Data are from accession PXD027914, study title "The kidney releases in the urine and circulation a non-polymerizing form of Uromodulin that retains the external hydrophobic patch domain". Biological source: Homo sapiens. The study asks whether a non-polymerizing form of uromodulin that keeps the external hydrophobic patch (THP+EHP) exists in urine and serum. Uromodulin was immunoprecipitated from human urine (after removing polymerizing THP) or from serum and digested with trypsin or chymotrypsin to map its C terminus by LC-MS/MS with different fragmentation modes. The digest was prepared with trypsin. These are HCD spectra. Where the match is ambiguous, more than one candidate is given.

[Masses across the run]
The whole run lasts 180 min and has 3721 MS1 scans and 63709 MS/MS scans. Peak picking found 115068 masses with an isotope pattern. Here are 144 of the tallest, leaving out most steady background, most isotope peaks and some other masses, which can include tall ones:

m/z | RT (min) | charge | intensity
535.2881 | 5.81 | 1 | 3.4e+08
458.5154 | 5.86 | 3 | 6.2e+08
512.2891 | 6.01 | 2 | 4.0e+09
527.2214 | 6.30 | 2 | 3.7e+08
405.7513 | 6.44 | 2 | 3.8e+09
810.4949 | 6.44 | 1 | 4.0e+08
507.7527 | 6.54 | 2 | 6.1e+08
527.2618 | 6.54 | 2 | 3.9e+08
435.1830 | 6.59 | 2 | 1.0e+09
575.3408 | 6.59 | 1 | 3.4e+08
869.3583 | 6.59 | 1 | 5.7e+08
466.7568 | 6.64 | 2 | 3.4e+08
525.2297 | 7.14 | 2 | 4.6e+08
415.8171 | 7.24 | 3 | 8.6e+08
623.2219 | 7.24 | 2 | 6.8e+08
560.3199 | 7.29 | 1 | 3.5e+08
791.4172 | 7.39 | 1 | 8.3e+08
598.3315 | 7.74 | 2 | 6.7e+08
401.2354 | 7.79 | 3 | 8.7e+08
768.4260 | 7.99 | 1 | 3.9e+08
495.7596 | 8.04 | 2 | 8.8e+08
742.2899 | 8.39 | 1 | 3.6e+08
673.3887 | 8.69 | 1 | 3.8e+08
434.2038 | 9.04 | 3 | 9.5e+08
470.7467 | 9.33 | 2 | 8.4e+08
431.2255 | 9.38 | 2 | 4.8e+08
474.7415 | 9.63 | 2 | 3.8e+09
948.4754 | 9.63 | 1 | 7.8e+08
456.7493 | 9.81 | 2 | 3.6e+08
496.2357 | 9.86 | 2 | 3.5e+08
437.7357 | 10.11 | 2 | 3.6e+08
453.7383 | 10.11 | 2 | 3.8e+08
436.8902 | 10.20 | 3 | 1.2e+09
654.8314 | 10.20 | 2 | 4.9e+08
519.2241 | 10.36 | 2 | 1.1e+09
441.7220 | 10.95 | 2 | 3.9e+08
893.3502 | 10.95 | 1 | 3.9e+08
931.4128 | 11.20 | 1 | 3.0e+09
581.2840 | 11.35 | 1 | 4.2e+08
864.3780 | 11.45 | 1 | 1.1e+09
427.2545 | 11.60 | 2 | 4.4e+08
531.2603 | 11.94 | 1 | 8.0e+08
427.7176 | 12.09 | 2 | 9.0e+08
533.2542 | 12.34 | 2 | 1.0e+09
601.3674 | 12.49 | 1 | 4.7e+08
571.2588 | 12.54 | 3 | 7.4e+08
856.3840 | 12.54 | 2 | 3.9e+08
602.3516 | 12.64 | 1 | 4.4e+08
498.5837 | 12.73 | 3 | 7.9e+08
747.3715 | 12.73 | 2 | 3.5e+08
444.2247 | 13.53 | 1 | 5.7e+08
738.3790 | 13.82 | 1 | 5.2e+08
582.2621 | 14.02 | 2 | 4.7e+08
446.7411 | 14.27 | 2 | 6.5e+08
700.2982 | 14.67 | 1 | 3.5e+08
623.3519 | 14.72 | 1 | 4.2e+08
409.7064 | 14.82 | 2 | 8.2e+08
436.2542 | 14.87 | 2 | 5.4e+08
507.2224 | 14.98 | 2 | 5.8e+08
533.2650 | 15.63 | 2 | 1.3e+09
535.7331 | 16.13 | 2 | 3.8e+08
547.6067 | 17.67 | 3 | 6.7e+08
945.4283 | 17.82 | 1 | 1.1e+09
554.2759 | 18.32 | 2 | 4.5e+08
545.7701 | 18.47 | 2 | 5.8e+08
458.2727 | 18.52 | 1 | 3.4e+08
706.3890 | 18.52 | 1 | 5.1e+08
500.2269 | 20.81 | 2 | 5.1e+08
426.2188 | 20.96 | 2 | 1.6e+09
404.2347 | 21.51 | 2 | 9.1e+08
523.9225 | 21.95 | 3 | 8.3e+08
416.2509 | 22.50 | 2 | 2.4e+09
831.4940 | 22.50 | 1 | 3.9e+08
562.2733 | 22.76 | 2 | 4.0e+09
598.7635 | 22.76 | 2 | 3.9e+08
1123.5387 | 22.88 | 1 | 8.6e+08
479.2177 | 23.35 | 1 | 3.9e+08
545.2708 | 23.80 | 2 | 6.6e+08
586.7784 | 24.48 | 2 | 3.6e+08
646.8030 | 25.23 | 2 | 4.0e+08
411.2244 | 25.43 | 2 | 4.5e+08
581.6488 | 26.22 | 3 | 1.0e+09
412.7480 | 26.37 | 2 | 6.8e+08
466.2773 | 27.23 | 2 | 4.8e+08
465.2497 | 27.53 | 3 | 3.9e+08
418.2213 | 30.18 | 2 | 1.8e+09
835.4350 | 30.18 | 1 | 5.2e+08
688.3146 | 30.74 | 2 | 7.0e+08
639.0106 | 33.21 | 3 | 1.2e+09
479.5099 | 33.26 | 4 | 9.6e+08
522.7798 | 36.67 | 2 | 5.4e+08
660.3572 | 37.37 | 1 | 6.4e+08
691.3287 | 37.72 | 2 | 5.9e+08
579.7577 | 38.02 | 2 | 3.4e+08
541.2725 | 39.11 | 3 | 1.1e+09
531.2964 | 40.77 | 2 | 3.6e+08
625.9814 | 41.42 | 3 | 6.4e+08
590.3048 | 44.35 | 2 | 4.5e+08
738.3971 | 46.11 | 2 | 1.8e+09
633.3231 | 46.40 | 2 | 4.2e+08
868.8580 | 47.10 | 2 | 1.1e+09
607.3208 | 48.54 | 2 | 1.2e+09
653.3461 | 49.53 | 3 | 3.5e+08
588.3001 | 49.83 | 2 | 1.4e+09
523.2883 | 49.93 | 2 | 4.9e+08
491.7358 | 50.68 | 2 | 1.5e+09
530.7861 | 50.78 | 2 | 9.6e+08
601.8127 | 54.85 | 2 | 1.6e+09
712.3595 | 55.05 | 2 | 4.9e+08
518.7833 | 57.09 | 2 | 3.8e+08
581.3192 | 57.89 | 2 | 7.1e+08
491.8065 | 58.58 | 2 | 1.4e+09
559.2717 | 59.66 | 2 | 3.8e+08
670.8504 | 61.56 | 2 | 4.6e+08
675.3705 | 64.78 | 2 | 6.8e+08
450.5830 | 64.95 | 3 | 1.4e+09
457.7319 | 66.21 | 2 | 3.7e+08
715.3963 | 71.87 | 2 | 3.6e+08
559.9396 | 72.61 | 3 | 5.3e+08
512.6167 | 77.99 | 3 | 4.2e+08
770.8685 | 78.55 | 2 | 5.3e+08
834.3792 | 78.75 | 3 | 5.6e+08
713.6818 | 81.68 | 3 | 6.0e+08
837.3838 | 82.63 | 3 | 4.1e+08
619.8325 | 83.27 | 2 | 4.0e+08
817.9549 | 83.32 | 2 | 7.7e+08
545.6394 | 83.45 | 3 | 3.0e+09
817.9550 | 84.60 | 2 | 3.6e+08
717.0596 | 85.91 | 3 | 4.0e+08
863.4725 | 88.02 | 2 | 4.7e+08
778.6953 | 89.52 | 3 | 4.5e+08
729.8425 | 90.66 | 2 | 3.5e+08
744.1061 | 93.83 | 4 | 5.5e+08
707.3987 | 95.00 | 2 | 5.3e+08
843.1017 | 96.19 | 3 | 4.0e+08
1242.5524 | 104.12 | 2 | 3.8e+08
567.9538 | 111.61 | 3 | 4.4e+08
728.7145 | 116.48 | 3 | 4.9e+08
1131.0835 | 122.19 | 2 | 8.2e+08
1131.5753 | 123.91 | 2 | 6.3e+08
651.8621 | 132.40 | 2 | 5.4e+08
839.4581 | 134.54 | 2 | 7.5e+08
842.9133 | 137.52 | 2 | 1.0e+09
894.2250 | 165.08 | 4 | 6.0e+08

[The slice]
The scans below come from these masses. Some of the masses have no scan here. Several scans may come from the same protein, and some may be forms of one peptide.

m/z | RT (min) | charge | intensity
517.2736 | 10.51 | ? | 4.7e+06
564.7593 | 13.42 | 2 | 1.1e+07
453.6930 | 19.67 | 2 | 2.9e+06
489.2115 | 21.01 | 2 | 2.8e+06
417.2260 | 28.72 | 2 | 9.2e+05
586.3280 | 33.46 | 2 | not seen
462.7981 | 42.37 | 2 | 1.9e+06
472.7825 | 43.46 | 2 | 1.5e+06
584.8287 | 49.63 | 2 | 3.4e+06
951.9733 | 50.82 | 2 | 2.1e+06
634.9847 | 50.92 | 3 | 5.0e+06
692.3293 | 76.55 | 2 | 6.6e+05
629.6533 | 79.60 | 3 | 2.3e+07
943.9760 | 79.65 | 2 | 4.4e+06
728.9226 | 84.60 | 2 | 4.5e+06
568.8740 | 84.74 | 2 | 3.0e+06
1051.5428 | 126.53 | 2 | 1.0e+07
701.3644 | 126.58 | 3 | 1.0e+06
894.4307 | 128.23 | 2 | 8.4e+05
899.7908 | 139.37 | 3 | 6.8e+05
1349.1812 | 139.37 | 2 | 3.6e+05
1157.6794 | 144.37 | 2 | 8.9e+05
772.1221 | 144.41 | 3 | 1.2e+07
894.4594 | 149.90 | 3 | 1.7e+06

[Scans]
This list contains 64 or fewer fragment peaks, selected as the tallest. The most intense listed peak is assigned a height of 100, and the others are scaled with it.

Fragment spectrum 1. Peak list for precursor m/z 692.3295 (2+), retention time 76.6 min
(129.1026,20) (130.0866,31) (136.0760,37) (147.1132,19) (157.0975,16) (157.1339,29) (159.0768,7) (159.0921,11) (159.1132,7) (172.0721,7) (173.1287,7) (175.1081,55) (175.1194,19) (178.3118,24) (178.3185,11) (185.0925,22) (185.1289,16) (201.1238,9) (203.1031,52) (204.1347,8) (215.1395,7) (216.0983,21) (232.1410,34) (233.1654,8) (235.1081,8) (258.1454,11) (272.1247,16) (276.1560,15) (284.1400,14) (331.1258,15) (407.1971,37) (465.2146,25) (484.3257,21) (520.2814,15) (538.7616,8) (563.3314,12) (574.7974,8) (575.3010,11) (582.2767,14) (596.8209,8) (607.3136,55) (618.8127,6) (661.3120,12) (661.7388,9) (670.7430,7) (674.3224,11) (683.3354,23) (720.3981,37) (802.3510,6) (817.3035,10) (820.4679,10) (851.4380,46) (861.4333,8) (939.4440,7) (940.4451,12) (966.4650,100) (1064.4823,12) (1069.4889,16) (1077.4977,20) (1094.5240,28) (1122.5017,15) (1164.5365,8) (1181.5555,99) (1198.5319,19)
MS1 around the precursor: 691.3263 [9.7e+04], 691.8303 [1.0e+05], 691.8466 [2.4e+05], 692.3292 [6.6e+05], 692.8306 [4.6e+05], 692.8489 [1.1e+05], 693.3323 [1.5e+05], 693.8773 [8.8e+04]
Leading candidate: TTSQDMLSIMEK, 0.99
Ion assignments: 966.4650 is y8, 1181.5555 is y10, 175.1081 is a2, 607.3136 is y5, 203.1031 is b2, 851.4380 is y7, 720.3981 is y6, 407.1971 is y3, 130.0866 is y1-NH3, 1094.5240 is y9, 185.0925 is b2-H2O, 216.0983 is int. SQ, 129.1026 is y1-H2O, 1077.4977 is y9-NH3, 147.1132 is y1, 272.1247 is b3-H2O, 520.2814 is y4, 331.1258 is int. SQD, 276.1560 is y2, 582.2767 is y10-H2O^2, 258.1454 is y2-H2O, 201.1238 is int. LS, 538.7616 is y9-H2O^2, 1164.5365 is y10-NH3, 173.1287 is int. LS-CO

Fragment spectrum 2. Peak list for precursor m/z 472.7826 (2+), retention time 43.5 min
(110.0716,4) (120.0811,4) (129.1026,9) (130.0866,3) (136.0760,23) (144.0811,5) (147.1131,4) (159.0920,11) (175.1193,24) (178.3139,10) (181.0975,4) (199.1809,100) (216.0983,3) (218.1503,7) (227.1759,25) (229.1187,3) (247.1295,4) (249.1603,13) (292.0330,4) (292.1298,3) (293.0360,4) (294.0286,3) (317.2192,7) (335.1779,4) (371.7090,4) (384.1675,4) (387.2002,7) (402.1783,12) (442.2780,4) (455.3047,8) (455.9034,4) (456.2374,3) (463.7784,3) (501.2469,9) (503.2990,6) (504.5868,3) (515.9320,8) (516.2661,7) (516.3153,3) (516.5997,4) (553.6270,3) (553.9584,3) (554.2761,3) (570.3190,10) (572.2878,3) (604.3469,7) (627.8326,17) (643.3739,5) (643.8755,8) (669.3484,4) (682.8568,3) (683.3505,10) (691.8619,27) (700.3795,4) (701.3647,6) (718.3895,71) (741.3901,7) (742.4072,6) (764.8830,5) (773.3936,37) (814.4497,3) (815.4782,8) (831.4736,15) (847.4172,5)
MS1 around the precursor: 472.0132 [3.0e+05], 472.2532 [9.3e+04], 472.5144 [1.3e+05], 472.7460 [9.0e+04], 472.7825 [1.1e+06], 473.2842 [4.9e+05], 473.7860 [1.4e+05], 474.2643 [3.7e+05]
Leading candidate: LINTWVAK, 0.99
Ion assignments: 199.1809 is a2, 718.3895 is y6, 227.1759 is b2, 831.4736 is y7, 402.1783 is int. NTW, 159.0920 is immonium W, 501.2469 is int. NTWV, 129.1026 is y1-H2O, 317.2192 is y3, 218.1503 is y2, 604.3469 is y5, 387.2002 is int. TWV, 701.3647 is y6-NH3, 503.2990 is y4, 700.3795 is y6-H2O, 384.1675 is int. NTW-H2O, 147.1131 is y1, 130.0866 is y1-NH3, 814.4497 is y7-NH3, 463.7784 is parent-H2O^2, 216.0983 is int. NT

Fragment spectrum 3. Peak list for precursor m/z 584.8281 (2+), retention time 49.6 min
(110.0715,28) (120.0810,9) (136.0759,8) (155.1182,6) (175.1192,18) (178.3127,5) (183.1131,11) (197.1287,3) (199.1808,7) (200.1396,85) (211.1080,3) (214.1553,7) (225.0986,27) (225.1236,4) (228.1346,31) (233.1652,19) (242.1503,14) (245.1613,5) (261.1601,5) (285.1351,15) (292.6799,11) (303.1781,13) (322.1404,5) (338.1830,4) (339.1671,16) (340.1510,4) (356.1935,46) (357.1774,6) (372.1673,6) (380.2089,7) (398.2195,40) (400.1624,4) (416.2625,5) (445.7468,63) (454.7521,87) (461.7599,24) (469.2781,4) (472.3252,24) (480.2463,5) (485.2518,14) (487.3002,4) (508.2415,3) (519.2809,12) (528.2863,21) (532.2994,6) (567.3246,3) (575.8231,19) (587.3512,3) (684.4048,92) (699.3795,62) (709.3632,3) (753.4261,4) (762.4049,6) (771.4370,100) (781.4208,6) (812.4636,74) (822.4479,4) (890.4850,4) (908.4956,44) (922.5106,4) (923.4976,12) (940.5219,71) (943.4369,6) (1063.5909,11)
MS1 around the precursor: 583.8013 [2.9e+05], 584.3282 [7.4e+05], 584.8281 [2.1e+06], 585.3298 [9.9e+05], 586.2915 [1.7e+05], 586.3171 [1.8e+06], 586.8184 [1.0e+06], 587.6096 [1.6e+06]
Leading candidate: IFHSPDLAIR, 0.99
Ion assignments: 771.4370 is y7, 684.4048 is y6, 454.7521 is y8^2, 445.7468 is y8-H2O^2, 908.4956 is y8, 398.2195 is b3, 110.0715 is immonium H, 225.0986 is int. HS, 472.3252 is y4, 528.2863 is y9^2, 575.8231 is parent-H2O^2, 233.1652 is a2, 175.1192 is y1, 285.1351 is int. FH, 485.2518 is b4, 519.2809 is y9-H2O^2, 120.0810 is immonium F, 380.2089 is b3-H2O, 372.1673 is int. FHS, 261.1601 is b2, 890.4850 is y8-H2O, 753.4261 is y7-H2O, 587.3512 is y5

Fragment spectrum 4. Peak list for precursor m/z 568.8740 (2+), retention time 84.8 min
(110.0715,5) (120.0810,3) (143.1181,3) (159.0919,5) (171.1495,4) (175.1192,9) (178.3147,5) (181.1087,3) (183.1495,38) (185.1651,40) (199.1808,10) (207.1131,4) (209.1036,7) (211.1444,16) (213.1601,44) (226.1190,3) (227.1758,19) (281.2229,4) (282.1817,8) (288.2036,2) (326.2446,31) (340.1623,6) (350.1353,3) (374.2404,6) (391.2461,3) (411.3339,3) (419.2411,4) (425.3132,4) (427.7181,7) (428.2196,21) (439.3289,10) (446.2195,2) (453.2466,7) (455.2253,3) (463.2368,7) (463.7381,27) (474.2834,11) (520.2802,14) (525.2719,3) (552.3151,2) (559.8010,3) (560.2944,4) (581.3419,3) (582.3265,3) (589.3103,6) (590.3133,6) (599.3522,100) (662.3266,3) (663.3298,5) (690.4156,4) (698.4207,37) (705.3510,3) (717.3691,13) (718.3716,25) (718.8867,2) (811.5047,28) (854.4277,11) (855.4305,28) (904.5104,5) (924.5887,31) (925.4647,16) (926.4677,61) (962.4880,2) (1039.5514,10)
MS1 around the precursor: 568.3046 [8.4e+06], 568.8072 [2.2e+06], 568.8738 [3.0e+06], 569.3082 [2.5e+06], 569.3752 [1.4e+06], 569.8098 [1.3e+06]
Leading candidate: LVILVPQNLK, 0.99
Ion assignments: 599.3522 is y5, 213.1601 is b2, 185.1651 is a2, 698.4207 is y6, 326.2446 is b3, 924.5887 is y8, 811.5047 is y7, 227.1758 is int. IL, 199.1808 is int. IL-CO, 439.3289 is b4, 453.2466 is int. PQNL, 340.1623 is int. PQN, 374.2404 is y3, 425.3132 is int. VILV, 411.3339 is a4, 226.1190 is int. PQ, 582.3265 is y5-NH3

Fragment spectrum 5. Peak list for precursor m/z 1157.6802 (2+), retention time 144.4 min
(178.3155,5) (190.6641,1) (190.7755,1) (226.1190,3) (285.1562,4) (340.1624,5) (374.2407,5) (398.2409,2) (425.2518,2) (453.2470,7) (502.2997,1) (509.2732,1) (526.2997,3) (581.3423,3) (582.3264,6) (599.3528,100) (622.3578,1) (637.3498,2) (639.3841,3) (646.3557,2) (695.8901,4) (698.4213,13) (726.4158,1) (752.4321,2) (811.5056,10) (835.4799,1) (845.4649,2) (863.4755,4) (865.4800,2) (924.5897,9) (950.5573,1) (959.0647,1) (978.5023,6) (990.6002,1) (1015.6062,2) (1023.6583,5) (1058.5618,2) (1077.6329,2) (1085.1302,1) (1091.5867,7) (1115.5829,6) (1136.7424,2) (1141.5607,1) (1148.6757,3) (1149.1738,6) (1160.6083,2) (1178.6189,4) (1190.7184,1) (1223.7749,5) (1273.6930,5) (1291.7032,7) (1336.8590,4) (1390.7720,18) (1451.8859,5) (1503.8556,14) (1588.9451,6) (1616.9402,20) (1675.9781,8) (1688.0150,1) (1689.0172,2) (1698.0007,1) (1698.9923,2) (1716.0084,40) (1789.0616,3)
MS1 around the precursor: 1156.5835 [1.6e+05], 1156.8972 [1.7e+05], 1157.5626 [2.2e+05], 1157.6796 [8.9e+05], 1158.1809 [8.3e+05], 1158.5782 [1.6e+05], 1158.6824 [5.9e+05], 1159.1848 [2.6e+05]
Relative to scan 4, this peptide measures about 1177.61 Da heavier. The peaks in common include scan 4's y3, y5, y6, y7 and y8. Shifted by that mass: scan 4's b2 to 1390.7720 (b13 here), b3 to 1503.8556 (b14 here), b4 to 1616.9402 (b15 here).
Leading candidate: VGQLQLSHN[Deamidated]LSLVILVPQNLK, 0.99
Ion assignments: 599.3528 is y5, 1716.0084 is b16, 1616.9402 is b15, 1390.7720 is b13, 1503.8556 is b14, 698.4213 is y6, 811.5056 is y7, 924.5897 is y8, 1675.9781 is y15, 453.2470 is int. PQNL, 1291.7032 is b12, 1091.5867 is b10, 978.5023 is b9, 1149.1738 is parent-NH3^2, 1588.9451 is y14, 582.3264 is y5-NH3, 374.2407 is y3, 340.1624 is int. PQN, 1273.6930 is b12-H2O, 1023.6583 is y9, 1451.8859 is y13, 1223.7749 is y11, 1178.6189 is b11, 695.8901 is b13^2, 863.4755 is b8, 1336.8590 is y12, 285.1562 is b3, 1789.0616 is y16, 1148.6757 is parent-H2O^2, 526.2997 is b5, 639.3841 is b6, 226.1190 is int. PQ, 637.3498 is b12-H2O^2, 752.4321 is b14^2, 646.3557 is b12^2, 398.2409 is b4, 1160.6083 is b11-H2O, 1136.7424 is y10, 1015.6062 is y18^2, 1698.9923 is b16-NH3, 845.4649 is b8-H2O, 1689.0172 is a16 M+1, 726.4158 is b7, 1698.0007 is b16-H2O, 509.2732 is b5-NH3, 1688.0150 is a16, 622.3578 is b6-NH3, 502.2997 is y4, 959.0647 is y17^2, 835.4799 is a8, 950.5573 is y17-NH3^2

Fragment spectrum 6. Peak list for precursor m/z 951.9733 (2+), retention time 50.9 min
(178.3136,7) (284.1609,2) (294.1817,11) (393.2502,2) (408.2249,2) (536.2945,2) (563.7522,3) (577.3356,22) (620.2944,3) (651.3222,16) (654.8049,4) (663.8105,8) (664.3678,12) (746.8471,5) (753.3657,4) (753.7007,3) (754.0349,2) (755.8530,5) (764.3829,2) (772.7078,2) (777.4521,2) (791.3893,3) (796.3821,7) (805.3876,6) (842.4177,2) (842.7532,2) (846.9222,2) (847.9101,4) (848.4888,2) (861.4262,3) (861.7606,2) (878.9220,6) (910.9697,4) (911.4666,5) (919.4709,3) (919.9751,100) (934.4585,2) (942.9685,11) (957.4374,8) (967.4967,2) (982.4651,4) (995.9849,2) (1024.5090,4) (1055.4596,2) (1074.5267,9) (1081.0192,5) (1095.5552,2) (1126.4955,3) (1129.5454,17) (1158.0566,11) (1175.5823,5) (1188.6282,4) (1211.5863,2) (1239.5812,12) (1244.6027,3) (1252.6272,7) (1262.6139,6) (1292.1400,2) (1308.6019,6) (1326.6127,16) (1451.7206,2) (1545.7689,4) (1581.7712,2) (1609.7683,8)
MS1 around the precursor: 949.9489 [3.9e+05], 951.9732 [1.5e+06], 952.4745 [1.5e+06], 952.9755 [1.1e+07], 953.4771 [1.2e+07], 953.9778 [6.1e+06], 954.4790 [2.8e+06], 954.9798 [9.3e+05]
Leading candidate: HRLEDM[Oxidation]EQALSPSVFK, 0.98
Ion assignments: 919.9751 is parent-CH4SO^2, 577.3356 is y5, 1326.6127 is b11, 651.3222 is b5, 664.3678 is y6, 1239.5812 is b10, 294.1817 is y2, 942.9685 is parent-H2O^2, 1609.7683 is b14, 663.8105 is b11^2, 1252.6272 is y11, 796.3821 is b14-H2O^2, 1308.6019 is b11-H2O, 805.3876 is b14^2, 1262.6139 is b11-CH4SO, 878.9220 is b15^2, 746.8471 is b13-H2O^2, 755.8530 is b13^2, 1175.5823 is b10-CH4SO, 654.8049 is b11-H2O^2, 1188.6282 is y11-CH4SO, 1545.7689 is b14-CH4SO, 1126.4955 is b9, 620.2944 is b10^2, 563.7522 is b9^2, 848.4888 is y8, 536.2945 is b4, 1581.7712 is a14, 393.2502 is y3, 1055.4596 is b8, 777.4521 is y7, 284.1609 is int. PSV, 1211.5863 is a10

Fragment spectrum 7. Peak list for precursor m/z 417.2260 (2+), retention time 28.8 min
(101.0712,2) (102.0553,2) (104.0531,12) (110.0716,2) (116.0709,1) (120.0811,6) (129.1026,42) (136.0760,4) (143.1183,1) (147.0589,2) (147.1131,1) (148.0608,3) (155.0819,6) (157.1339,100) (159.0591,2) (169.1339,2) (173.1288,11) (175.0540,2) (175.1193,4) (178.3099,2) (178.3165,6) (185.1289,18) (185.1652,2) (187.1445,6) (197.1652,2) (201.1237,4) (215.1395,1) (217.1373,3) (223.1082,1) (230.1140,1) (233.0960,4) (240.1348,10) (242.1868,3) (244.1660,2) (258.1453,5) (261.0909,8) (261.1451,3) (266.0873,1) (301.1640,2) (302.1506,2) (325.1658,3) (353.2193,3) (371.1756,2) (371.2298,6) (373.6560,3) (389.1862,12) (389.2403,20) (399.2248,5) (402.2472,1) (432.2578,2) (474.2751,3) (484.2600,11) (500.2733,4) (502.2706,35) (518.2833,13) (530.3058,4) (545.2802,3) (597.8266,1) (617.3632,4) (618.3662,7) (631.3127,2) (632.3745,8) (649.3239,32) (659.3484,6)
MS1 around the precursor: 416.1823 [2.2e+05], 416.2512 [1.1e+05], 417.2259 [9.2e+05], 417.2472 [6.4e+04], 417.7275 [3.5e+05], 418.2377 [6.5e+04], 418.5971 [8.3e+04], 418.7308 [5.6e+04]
Leading candidate: AIMEKLE, 0.98
Ion assignments: 157.1339 is a2, 502.2706 is int. IMEK, 649.3239 is y5, 389.2403 is y3, 185.1289 is b2, 518.2833 is y4, 389.1862 is int. MEK, 104.0531 is immonium M, 240.1348 is int. EK-H2O, 261.0909 is int. ME, 371.2298 is y3-H2O, 258.1453 is int. EK, 233.0960 is int. ME-CO, 500.2733 is y4-H2O, 261.1451 is y2, 325.1658 is y5^2, 242.1868 is int. KL, 148.0608 is y1, 631.3127 is y5-H2O, 371.1756 is int. MEK-H2O, 102.0553 is immonium E

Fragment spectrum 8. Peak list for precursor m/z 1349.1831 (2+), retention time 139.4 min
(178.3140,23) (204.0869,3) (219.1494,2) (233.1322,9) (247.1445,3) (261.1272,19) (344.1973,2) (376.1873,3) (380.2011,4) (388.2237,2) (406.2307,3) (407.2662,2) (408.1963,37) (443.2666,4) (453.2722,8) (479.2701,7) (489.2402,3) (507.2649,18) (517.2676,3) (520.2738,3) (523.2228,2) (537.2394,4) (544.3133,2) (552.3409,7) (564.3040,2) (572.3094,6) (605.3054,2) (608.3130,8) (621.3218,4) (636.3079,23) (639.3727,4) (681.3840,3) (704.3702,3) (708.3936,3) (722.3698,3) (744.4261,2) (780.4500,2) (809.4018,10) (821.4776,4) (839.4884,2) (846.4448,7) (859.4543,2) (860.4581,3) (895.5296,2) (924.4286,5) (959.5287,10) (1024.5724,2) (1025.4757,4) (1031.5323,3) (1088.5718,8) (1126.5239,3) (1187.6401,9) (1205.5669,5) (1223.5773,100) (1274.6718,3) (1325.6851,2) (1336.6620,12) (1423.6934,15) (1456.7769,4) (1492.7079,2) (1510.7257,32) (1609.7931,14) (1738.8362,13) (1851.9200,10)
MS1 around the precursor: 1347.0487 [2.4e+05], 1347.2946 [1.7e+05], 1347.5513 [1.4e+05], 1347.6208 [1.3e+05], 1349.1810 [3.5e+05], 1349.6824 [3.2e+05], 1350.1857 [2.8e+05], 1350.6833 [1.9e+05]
Leading candidate: M[Oxidation]LFVEPILEVSSLPTTN[Deamidated]STTNSATK, 0.99
Ion assignments: 1223.5773 is y12, 408.1963 is b3, 1510.7257 is y15, 636.3079 is b5, 261.1272 is b2, 507.2649 is b4, 1423.6934 is y14, 1609.7931 is y16, 1738.8362 is y17, 1336.6620 is y13, 809.4018 is y8, 959.5287 is b8, 1851.9200 is y18, 233.1322 is a2, 1187.6401 is b10, 1088.5718 is b9, 608.3130 is a5, 453.2722 is int. EPIL, 479.2701 is a4, 552.3409 is int. PILEV, 846.4448 is b7, 572.3094 is b5-CH4SO, 924.4286 is y9, 1205.5669 is y12-H2O, 1025.4757 is y10, 380.2011 is a3, 621.3218 is y6, 639.3727 is int. PILEVS, 1456.7769 is b13-H2O, 443.2666 is b4-CH4SO, 406.2307 is y4, 376.1873 is int. FVE, 1274.6718 is b11, 520.2738 is y5, 247.1445 is int. FV, 722.3698 is y7, 1031.5323 is y20^2, 1126.5239 is y11, 1024.5724 is b9-CH4SO, 344.1973 is b3-CH4SO, 895.5296 is b8-CH4SO, 388.2237 is y4-H2O, 219.1494 is int. FV-CO, 1492.7079 is y15-H2O

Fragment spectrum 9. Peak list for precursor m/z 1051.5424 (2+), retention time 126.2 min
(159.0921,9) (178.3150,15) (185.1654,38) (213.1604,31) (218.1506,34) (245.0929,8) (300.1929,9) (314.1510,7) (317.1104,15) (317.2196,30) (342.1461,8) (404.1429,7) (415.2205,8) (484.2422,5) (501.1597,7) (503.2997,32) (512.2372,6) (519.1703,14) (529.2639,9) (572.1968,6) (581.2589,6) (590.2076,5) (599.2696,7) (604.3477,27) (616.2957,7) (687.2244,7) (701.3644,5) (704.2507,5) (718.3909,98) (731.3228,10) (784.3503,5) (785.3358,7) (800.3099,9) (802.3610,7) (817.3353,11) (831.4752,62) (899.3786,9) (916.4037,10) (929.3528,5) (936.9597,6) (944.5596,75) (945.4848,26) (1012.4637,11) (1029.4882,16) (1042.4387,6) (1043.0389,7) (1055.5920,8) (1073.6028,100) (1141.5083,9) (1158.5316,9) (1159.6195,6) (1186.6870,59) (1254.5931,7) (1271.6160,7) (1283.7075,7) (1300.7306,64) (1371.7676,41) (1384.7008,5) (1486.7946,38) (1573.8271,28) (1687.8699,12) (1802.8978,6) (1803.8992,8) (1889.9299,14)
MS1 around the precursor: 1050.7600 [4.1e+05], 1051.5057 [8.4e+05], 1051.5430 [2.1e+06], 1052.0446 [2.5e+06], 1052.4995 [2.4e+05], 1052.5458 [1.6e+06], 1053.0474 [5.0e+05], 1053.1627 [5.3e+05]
Against scan 2, the neutral mass is about 1157.52 Da heavier. The peaks in common include that scan's y2, y3, y4, y5, y6 and y7. Moved by the same mass: scan 2's b2 to 1384.7008 (b13 here).
Leading candidate: VLSN[Deamidated]NSDANLELINTWVAK, 0.99
Ion assignments: 1073.6028 is y9, 718.3909 is y6, 944.5596 is y8, 1300.7306 is y11, 831.4752 is y7, 1186.6870 is y10, 1371.7676 is y12, 1486.7946 is y13, 185.1654 is a2, 218.1506 is y2, 503.2997 is y4, 213.1604 is b2, 317.2196 is y3, 1573.8271 is y14, 604.3477 is y5, 1029.4882 is b10, 317.1104 is int. SN[Deamidated]N, 1889.9299 is y17, 1687.8699 is y15, 1012.4637 is b10-NH3, 731.3228 is b7, 916.4037 is b9, 899.3786 is b9-NH3, 1158.5316 is b11, 300.1929 is b3, 1141.5083 is b11-NH3, 529.2639 is b5, 159.0921 is immonium W, 1055.5920 is y9-H2O, 1803.8992 is y16 M+1, 415.2205 is b4, 599.2696 is b6-NH3, 785.3358 is b8-NH3, 802.3610 is b8, 1254.5931 is b12-NH3, 1271.6160 is b12, 1043.0389 is parent-NH3^2, 616.2957 is b6, 1283.7075 is y11-NH3, 404.1429 is int. SN[Deamidated]NS, 936.9597 is y17-NH3^2, 512.2372 is b5-NH3, 1802.8978 is y16, 701.3644 is y6-NH3, 784.3503 is b8-H2O, 1384.7008 is b13

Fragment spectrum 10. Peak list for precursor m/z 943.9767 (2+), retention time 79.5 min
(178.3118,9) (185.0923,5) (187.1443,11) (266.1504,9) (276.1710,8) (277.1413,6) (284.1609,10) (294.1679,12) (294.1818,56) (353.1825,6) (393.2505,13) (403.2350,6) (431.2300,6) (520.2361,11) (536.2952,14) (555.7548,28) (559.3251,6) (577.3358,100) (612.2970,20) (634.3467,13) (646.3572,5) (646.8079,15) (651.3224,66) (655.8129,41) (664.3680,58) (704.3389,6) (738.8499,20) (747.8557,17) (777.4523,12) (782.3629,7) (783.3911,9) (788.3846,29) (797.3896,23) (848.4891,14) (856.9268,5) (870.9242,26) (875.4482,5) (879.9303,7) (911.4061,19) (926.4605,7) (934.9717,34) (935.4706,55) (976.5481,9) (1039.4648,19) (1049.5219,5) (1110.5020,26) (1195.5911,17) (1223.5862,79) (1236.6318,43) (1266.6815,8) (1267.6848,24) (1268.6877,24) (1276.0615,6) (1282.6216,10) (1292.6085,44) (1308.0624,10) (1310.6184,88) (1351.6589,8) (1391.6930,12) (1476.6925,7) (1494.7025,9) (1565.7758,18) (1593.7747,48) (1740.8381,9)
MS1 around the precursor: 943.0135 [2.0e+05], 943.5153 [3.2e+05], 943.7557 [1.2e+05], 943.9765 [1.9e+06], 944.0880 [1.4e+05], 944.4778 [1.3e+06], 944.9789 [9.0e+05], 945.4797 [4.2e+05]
Against scan 6, this peptide measures about 15.99 Da lighter. Recurring here: scan 6's b4, b5, y2, y3, y5, y6, y7 and y8. Shifted by that mass, divided by the ion's charge: scan 6's b8 to 1039.4648, b9 to 1110.5020, b9^2 to 555.7548, b10 to 1223.5862, b10^2 to 612.2970.
Leading candidate: HRLEDMEQALSPSVFK, 0.99
Ion assignments: 577.3358 is y5, 1310.6184 is b11, 1223.5862 is b10, 651.3224 is b5, 664.3680 is y6, 294.1818 is y2, 935.4706 is parent-NH3^2, 1593.7747 is b14, 1292.6085 is b11-H2O, 1236.6318 is y11, 655.8129 is b11^2, 934.9717 is parent-H2O^2, 788.3846 is b14-H2O^2, 555.7548 is b9^2, 1110.5020 is b9, 870.9242 is b15^2, 797.3896 is b14^2, 612.2970 is b10^2, 738.8499 is b13-H2O^2, 1039.4648 is b8, 911.4061 is b7, 1565.7758 is a14, 1195.5911 is a10, 747.8557 is b13^2, 646.8079 is b11-H2O^2, 848.4891 is y8, 536.2952 is b4, 393.2505 is y3, 294.1679 is b2, 777.4523 is y7, 520.2361 is b8^2, 284.1609 is int. PSV, 1282.6216 is a11, 976.5481 is y9, 266.1504 is int. PSV-H2O, 1494.7025 is b13, 1740.8381 is b15, 1351.6589 is y12, 276.1710 is y2-H2O, 782.3629 is b6, 1476.6925 is b13-H2O, 431.2300 is int. PSVF, 704.3389 is b12^2, 277.1413 is b2-NH3, 559.3251 is y5-H2O, 875.4482 is y15^2, 646.3572 is y6-H2O, 185.0923 is int. SP

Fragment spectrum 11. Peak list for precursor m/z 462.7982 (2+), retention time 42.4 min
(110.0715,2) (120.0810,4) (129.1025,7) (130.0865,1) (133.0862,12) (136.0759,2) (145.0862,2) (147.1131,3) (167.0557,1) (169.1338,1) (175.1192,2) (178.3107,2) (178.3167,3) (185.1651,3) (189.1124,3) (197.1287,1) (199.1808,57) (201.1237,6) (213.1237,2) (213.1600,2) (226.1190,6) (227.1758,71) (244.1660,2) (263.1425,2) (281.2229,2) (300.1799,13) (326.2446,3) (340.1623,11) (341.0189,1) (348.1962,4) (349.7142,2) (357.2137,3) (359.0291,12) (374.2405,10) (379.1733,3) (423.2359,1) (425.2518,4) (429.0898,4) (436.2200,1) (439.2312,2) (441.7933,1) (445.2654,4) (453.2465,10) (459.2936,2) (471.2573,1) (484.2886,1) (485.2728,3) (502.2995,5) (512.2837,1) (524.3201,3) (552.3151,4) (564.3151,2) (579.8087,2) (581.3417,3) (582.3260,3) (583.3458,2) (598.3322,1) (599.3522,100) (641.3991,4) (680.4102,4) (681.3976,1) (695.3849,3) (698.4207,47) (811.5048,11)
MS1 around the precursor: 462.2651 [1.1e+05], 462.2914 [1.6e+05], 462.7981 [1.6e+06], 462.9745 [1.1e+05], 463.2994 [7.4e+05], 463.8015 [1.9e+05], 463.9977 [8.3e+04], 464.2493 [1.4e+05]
Against scan 4, the neutral mass is about 212.15 Da lighter. The peaks in common include scan 4's y3, y5, y6 and y7. Shifted by that mass: scan 4's b4 to 227.1758 (b2 here).
Leading candidate: ILVPQNLK, 0.99
Ion assignments: 599.3522 is y5, 227.1758 is b2, 199.1808 is a2, 698.4207 is y6, 300.1799 is y5^2, 340.1623 is int. PQN, 811.5048 is y7, 374.2405 is y3, 453.2465 is int. PQNL, 129.1025 is y1-H2O, 226.1190 is int. PQ, 502.2995 is y4, 147.1131 is y1, 185.1651 is int. LV-CO, 582.3260 is y5-NH3, 357.2137 is y3-NH3, 485.2728 is y4-NH3, 326.2446 is b3, 349.7142 is y6^2, 439.2312 is int. VPQN, 213.1600 is int. LV, 169.1338 is int. VP-CO, 484.2886 is y4-H2O, 130.0865 is y1-NH3, 681.3976 is y6-NH3, 197.1287 is int. VP

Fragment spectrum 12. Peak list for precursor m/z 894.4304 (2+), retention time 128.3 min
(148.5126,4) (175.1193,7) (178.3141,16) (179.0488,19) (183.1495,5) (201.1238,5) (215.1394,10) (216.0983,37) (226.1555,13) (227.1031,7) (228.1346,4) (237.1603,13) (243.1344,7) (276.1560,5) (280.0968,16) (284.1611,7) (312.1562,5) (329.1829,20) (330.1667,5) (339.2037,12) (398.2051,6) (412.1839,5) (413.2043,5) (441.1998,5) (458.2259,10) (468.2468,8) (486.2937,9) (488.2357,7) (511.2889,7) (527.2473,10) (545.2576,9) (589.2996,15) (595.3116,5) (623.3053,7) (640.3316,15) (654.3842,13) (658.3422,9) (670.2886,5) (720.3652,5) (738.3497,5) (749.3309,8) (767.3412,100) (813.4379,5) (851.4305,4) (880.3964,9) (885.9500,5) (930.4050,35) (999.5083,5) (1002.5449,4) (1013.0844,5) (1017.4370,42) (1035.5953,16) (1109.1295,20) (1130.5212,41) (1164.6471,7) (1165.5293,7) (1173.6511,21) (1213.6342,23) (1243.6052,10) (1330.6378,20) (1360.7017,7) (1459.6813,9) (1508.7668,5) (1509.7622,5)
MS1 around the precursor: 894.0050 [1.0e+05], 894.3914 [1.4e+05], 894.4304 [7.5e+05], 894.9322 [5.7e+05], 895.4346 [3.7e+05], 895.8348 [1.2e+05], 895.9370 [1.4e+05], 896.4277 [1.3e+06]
Leading candidate: TNLESILSYPKDFTC[Carbamidomethyl], 0.99
Ion assignments: 767.3412 is y6, 1017.4370 is y8, 1130.5212 is y9, 216.0983 is b2, 930.4050 is y7, 329.1829 is b3, 1330.6378 is y11, 179.0488 is y1, 280.0968 is y2, 640.3316 is b6-H2O, 589.2996 is int. PKDFT, 226.1555 is int. PK, 1243.6052 is y10, 527.2473 is b5-H2O, 215.1394 is int. LE-CO, 458.2259 is b4, 1459.6813 is y12, 658.3422 is b6, 545.2576 is b5, 749.3309 is y6-H2O, 243.1344 is int. LE, 312.1562 is b3-NH3, 441.1998 is b4-NH3, 670.2886 is y5, 1509.7622 is b13 M+1, 201.1238 is int. SI, 330.1667 is int. LES, 1508.7668 is b13, 228.1346 is int. NL

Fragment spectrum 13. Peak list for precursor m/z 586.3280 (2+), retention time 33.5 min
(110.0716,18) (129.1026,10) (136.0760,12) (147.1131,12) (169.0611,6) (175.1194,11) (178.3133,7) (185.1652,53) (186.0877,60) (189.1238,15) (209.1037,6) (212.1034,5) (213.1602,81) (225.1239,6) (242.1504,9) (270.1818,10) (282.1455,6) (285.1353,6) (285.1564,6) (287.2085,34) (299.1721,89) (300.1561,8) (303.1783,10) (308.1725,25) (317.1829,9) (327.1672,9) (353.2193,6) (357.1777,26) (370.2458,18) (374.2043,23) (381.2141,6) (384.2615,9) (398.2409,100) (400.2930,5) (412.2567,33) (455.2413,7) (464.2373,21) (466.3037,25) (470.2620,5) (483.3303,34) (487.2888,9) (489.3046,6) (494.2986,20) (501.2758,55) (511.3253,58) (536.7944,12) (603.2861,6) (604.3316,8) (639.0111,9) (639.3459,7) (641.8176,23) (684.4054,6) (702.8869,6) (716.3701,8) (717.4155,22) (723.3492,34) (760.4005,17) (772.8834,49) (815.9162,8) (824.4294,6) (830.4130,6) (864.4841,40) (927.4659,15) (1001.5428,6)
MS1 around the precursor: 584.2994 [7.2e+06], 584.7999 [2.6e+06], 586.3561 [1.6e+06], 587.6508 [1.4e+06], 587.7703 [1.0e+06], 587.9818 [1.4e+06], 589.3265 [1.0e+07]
Leading candidate: VAHFIDQTLK, 0.99
Ion assignments: 501.2758 is y8^2, 864.4841 is y7, 308.1725 is b3, 717.4155 is y6, 110.0716 is immonium H, 536.7944 is y9^2, 147.1131 is y1, 129.1026 is y1-H2O, 604.3316 is y5, 455.2413 is b4, 489.3046 is y4, 1001.5428 is y8

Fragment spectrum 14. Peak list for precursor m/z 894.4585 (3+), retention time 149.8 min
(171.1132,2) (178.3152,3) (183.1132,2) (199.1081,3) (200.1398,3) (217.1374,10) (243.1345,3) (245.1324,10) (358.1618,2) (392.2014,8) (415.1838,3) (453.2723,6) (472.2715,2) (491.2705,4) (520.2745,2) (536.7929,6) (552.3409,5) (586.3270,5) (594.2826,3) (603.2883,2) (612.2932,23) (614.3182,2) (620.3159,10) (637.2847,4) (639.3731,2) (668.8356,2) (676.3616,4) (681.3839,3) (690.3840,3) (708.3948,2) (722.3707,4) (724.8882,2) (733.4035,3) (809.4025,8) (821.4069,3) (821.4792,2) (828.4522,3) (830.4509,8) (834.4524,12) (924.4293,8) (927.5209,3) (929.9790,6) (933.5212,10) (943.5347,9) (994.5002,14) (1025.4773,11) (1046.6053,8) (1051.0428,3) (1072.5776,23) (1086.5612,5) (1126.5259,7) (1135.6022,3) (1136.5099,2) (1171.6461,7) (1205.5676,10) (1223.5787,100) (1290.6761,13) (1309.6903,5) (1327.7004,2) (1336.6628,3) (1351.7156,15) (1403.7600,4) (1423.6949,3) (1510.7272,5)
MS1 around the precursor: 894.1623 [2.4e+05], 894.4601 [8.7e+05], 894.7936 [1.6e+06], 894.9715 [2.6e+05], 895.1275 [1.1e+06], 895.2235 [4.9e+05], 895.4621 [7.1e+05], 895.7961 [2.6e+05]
Relative to scan 8, this peptide measures about 16.00 Da lighter. Shared peaks include scan 8's y8, y9, y10, y11, y12, y13, y14 and y15. Shifted by that mass: that scan's b2 to 245.1324, b3 to 392.2014, b4 to 491.2705, b5 to 620.3159, b7 to 830.4509.
Leading candidate: MLFVEPILEVSSLPTTN[Deamidated]STTNSATK, 0.99
Ion assignments: 1223.5787 is y12, 612.2932 is y12^2, 1072.5776 is b9, 1025.4773 is y10, 620.3159 is b5, 1205.5676 is y12-H2O, 245.1324 is b2, 217.1374 is a2, 943.5347 is b8, 392.2014 is b3, 809.4025 is y8, 924.4293 is y9, 830.4509 is b7, 1126.5259 is y11, 1171.6461 is b10, 453.2723 is int. EPIL, 552.3409 is int. PILEV, 1510.7272 is y15, 491.2705 is b4, 722.3707 is y7, 1336.6628 is y13, 1423.6949 is y14, 199.1081 is int. PT, 415.1838 is int. PTTN[Deamidated], 243.1345 is int. LE, 520.2745 is y5, 639.3731 is int. PILEVS, 668.8356 is y13^2, 1327.7004 is b12-H2O, 603.2883 is y12-H2O^2, 171.1132 is int. PT-CO

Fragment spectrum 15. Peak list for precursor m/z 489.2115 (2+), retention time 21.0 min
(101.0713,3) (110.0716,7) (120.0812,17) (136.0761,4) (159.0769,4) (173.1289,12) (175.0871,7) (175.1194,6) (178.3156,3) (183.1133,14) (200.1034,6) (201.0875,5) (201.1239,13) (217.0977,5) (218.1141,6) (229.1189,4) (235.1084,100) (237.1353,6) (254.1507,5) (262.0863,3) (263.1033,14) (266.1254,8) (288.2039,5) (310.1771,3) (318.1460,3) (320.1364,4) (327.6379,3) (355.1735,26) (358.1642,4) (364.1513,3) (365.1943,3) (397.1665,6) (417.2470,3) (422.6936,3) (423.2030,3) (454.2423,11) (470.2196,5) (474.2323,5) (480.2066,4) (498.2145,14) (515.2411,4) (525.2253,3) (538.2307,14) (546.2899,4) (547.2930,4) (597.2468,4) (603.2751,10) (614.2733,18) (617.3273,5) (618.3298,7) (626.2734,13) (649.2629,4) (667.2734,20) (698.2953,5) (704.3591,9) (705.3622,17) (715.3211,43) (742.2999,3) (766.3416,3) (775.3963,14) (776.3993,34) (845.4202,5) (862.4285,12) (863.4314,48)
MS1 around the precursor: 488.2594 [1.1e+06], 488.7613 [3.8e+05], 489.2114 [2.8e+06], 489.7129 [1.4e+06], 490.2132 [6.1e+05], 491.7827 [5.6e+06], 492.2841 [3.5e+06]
Leading candidate: DFTC[Carbamidomethyl]VHQA, 0.99
Ion assignments: 235.1084 is a2, 715.3211 is y6, 355.1735 is y3, 614.2733 is y5, 120.0812 is immonium F, 263.1033 is b2, 498.2145 is int. TC[Carbamidomethyl]VH, 454.2423 is y4, 266.1254 is int. HQ, 110.0716 is immonium H, 218.1141 is y2, 397.1665 is int. C[Carbamidomethyl]VH, 200.1034 is y2-H2O, 237.1353 is int. VH, 698.2953 is y6-NH3, 201.0875 is y2-NH3, 480.2066 is parent-H2O^2, 358.1642 is y6^2, 597.2468 is y5-NH3, 525.2253 is int. C[Carbamidomethyl]VHQ, 742.2999 is b6-H2O, 365.1943 is int. VHQ, 422.6936 is y7-H2O^2, 364.1513 is b3, 101.0713 is immonium Q, 262.0863 is int. TC[Carbamidomethyl]

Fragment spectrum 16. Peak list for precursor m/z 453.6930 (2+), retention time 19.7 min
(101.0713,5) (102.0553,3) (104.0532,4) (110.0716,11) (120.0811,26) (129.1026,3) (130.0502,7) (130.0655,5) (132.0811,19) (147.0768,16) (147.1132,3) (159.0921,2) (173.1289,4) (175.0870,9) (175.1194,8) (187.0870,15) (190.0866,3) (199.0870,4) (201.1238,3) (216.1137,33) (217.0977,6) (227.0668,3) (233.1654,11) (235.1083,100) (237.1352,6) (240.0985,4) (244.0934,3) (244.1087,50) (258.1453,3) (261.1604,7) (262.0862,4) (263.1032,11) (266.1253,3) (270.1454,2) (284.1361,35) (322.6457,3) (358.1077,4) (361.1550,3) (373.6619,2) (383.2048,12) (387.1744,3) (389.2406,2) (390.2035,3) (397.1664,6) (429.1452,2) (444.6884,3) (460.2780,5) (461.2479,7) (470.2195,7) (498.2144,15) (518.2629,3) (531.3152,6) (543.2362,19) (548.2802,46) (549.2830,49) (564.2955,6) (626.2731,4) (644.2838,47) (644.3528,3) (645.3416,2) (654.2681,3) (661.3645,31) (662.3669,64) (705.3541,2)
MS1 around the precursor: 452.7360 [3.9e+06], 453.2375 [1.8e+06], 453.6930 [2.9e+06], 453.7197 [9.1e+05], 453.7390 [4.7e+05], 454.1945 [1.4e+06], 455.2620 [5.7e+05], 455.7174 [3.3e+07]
Against scan 15, this peptide measures about 71.04 Da lighter. Shared peaks include scan 15's b2. Shifted by that mass: that scan's y2 to 147.0768 (y1 here), y3 to 284.1361 (y2 here), y4 to 383.2048 (y3 here), y5 to 543.2362 (y4 here), y6 to 644.2838 (y5 here).
Leading candidate: DFTC[Carbamidomethyl]VHQ, 0.98
Ion assignments: 235.1083 is a2, 644.2838 is y5, 284.1361 is y2, 120.0811 is immonium F, 543.2362 is y4, 147.0768 is y1, 498.2144 is int. TC[Carbamidomethyl]VH, 383.2048 is y3, 263.1032 is b2, 110.0716 is immonium H, 130.0502 is y1-NH3, 397.1664 is int. C[Carbamidomethyl]VH, 101.0713 is immonium Q, 626.2731 is y5-H2O, 444.6884 is parent-H2O^2, 266.1253 is y2-H2O, 387.1744 is y6-H2O^2, 361.1550 is int. TC[Carbamidomethyl]V, 322.6457 is y5^2

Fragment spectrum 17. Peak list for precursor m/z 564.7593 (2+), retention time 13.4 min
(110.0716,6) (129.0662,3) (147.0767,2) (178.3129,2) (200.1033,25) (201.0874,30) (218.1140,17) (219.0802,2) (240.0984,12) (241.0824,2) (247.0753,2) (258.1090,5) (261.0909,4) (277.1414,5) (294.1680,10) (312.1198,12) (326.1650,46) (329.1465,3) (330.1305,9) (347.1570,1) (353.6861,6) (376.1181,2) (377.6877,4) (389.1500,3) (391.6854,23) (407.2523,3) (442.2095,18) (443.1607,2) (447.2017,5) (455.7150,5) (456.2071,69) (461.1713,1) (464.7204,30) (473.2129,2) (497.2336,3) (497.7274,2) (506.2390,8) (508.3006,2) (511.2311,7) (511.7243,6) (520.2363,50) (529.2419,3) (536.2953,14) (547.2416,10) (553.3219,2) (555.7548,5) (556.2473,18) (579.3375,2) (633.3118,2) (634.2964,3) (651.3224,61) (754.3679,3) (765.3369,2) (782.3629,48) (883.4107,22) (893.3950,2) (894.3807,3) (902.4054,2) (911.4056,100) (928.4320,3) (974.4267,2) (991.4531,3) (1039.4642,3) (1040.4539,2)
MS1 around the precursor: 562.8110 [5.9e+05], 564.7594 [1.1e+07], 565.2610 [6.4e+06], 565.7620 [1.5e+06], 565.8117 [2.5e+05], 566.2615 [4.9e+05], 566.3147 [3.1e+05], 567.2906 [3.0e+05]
Relative to scan 10, this peptide measures about 758.43 Da lighter. The peaks in common include scan 10's b2, b4, b5, b6, b7, b8 and b8^2. Moved by the same mass: that scan's y9 to 218.1140 (y2 here).
Leading candidate: HRLEDMEQA, 0.99
Ion assignments: 911.4056 is b7, 456.2071 is b7^2, 651.3224 is b5, 520.2363 is b8^2, 782.3629 is b6, 326.1650 is b5^2, 201.0874 is y2-NH3, 200.1033 is y2-H2O, 391.6854 is b6^2, 883.4107 is a7, 556.2473 is parent-NH3^2, 218.1140 is y2, 536.2953 is b4, 240.0984 is int. EQ-H2O, 294.1680 is b2, 330.1305 is y3-NH3, 511.2311 is b8-H2O^2, 110.0716 is immonium H, 511.7243 is b8-NH3^2, 258.1090 is int. EQ, 277.1414 is b2-NH3, 555.7548 is parent-H2O^2, 447.2017 is b7-H2O^2, 261.0909 is int. ME, 389.1500 is int. MEQ, 754.3679 is a6, 1039.4642 is b8, 407.2523 is b3, 329.1465 is y3-H2O, 634.2964 is b5-NH3, 894.3807 is b7-NH3, 991.4531 is y8, 765.3369 is b6-NH3, 633.3118 is b5-H2O, 893.3950 is b7-H2O, 247.0753 is int. DM, 508.3006 is a4, 219.0802 is int. DM-CO, 376.1181 is int. EDM, 974.4267 is y8-NH3, 347.1570 is y3, 461.1713 is y4-NH3

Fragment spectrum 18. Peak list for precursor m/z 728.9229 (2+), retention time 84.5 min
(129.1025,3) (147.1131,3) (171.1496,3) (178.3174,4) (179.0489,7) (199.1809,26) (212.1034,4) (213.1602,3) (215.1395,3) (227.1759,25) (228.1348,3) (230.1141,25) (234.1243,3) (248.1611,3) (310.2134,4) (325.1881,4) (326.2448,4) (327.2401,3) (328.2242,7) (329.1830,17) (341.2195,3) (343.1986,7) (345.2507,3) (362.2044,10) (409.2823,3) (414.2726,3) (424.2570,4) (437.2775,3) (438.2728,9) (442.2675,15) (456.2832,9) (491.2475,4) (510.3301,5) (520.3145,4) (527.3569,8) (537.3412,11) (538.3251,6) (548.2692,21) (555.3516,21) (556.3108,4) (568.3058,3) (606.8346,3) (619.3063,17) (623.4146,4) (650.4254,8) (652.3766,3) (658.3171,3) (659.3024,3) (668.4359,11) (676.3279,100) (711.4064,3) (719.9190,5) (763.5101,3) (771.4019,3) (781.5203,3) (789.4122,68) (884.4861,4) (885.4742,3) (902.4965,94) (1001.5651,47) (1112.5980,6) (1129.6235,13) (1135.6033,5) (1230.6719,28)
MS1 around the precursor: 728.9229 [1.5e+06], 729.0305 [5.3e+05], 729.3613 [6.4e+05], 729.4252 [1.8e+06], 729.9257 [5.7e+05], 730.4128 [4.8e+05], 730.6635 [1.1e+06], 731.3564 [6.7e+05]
Leading candidate: LLTQVLLGAGENTK, 0.99
Ion assignments: 676.3279 is y7, 902.4965 is y9, 789.4122 is y8, 1001.5651 is y10, 1230.6719 is y12, 199.1809 is a2, 230.1141 is int. TQ, 227.1759 is b2, 555.3516 is b5, 548.2692 is y5, 329.1830 is int. TQV, 619.3063 is y6, 442.2675 is int. LTQV, 1129.6235 is y11, 537.3412 is b5-H2O, 668.4359 is b6, 362.2044 is y3, 456.2832 is b4, 438.2728 is b4-H2O, 650.4254 is b6-H2O, 527.3569 is a5, 328.2242 is b3, 343.1986 is int. LTQ, 1112.5980 is y11-NH3, 538.3251 is b5-NH3, 719.9190 is parent-H2O^2, 310.2134 is b3-H2O, 491.2475 is y4, 325.1881 is int. LTQ-H2O, 556.3108 is y11-H2O^2, 212.1034 is int. TQ-H2O, 884.4861 is y9-H2O, 326.2448 is int. VLL, 228.1348 is int. QV, 606.8346 is y12-H2O^2, 248.1611 is y2, 763.5101 is b7-H2O, 659.3024 is y7-NH3, 147.1131 is y1, 781.5203 is b7, 658.3171 is y7-H2O, 215.1395 is int. LT, 213.1602 is int. VL, 341.2195 is int. QVL, 129.1025 is y1-H2O, 885.4742 is y9-NH3, 771.4019 is y8-H2O

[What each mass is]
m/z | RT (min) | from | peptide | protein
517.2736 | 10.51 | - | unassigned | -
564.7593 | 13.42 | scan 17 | HRLEDMEQA | SERPING1
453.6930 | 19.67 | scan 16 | DFTC[Carbamidomethyl]VHQ | SERPING1
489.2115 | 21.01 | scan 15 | DFTC[Carbamidomethyl]VHQA | SERPING1
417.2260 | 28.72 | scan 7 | AIMEKLE | SERPING1
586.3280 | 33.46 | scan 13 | VAHFIDQTLK | SERPING1
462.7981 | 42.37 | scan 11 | ILVPQNLK | SERPING1
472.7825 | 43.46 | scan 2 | LINTWVAK | SERPING1
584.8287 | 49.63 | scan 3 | IFHSPDLAIR | SERPING1
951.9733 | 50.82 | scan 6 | HRLEDM[Oxidation]EQALSPSVFK | SERPING1
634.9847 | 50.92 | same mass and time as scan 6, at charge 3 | HRLEDM[Oxidation]EQALSPSVFK | SERPING1
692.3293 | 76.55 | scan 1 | TTSQDMLSIMEK | SERPING1
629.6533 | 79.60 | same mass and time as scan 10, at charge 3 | HRLEDMEQALSPSVFK | SERPING1
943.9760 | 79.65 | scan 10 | HRLEDMEQALSPSVFK | SERPING1
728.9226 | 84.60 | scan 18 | LLTQVLLGAGENTK | SERPING1
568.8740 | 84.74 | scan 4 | LVILVPQNLK | SERPING1
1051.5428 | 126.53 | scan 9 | VLSN[Deamidated]NSDANLELINTWVAK | SERPING1
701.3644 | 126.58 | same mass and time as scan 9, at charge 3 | VLSN[Deamidated]NSDANLELINTWVAK | SERPING1
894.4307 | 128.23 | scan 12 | TNLESILSYPKDFTC[Carbamidomethyl] | SERPING1
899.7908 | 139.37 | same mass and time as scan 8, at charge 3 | M[Oxidation]LFVEPILEVSSLPTTN[Deamidated]STTNSATK | SERPING1
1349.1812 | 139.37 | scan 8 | M[Oxidation]LFVEPILEVSSLPTTN[Deamidated]STTNSATK | SERPING1
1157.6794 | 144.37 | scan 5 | VGQLQLSHN[Deamidated]LSLVILVPQNLK | SERPING1
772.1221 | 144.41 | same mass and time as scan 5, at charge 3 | VGQLQLSHN[Deamidated]LSLVILVPQNLK | SERPING1
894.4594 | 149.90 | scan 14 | MLFVEPILEVSSLPTTN[Deamidated]STTNSATK | SERPING1

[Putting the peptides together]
- Scans 1, 2, 3, 4, 5, 6, 7, 8, 9, 10, 11, 12, 13, 14, 15, 16, 17 and 18: 16 peptides of Plasma protease C1 inhibitor (SERPING1, P05155). These scans cover residues 53-77, 177-209, 224-233, 250-268, 332-341, 344-387 and 404-415 of its 500 residues.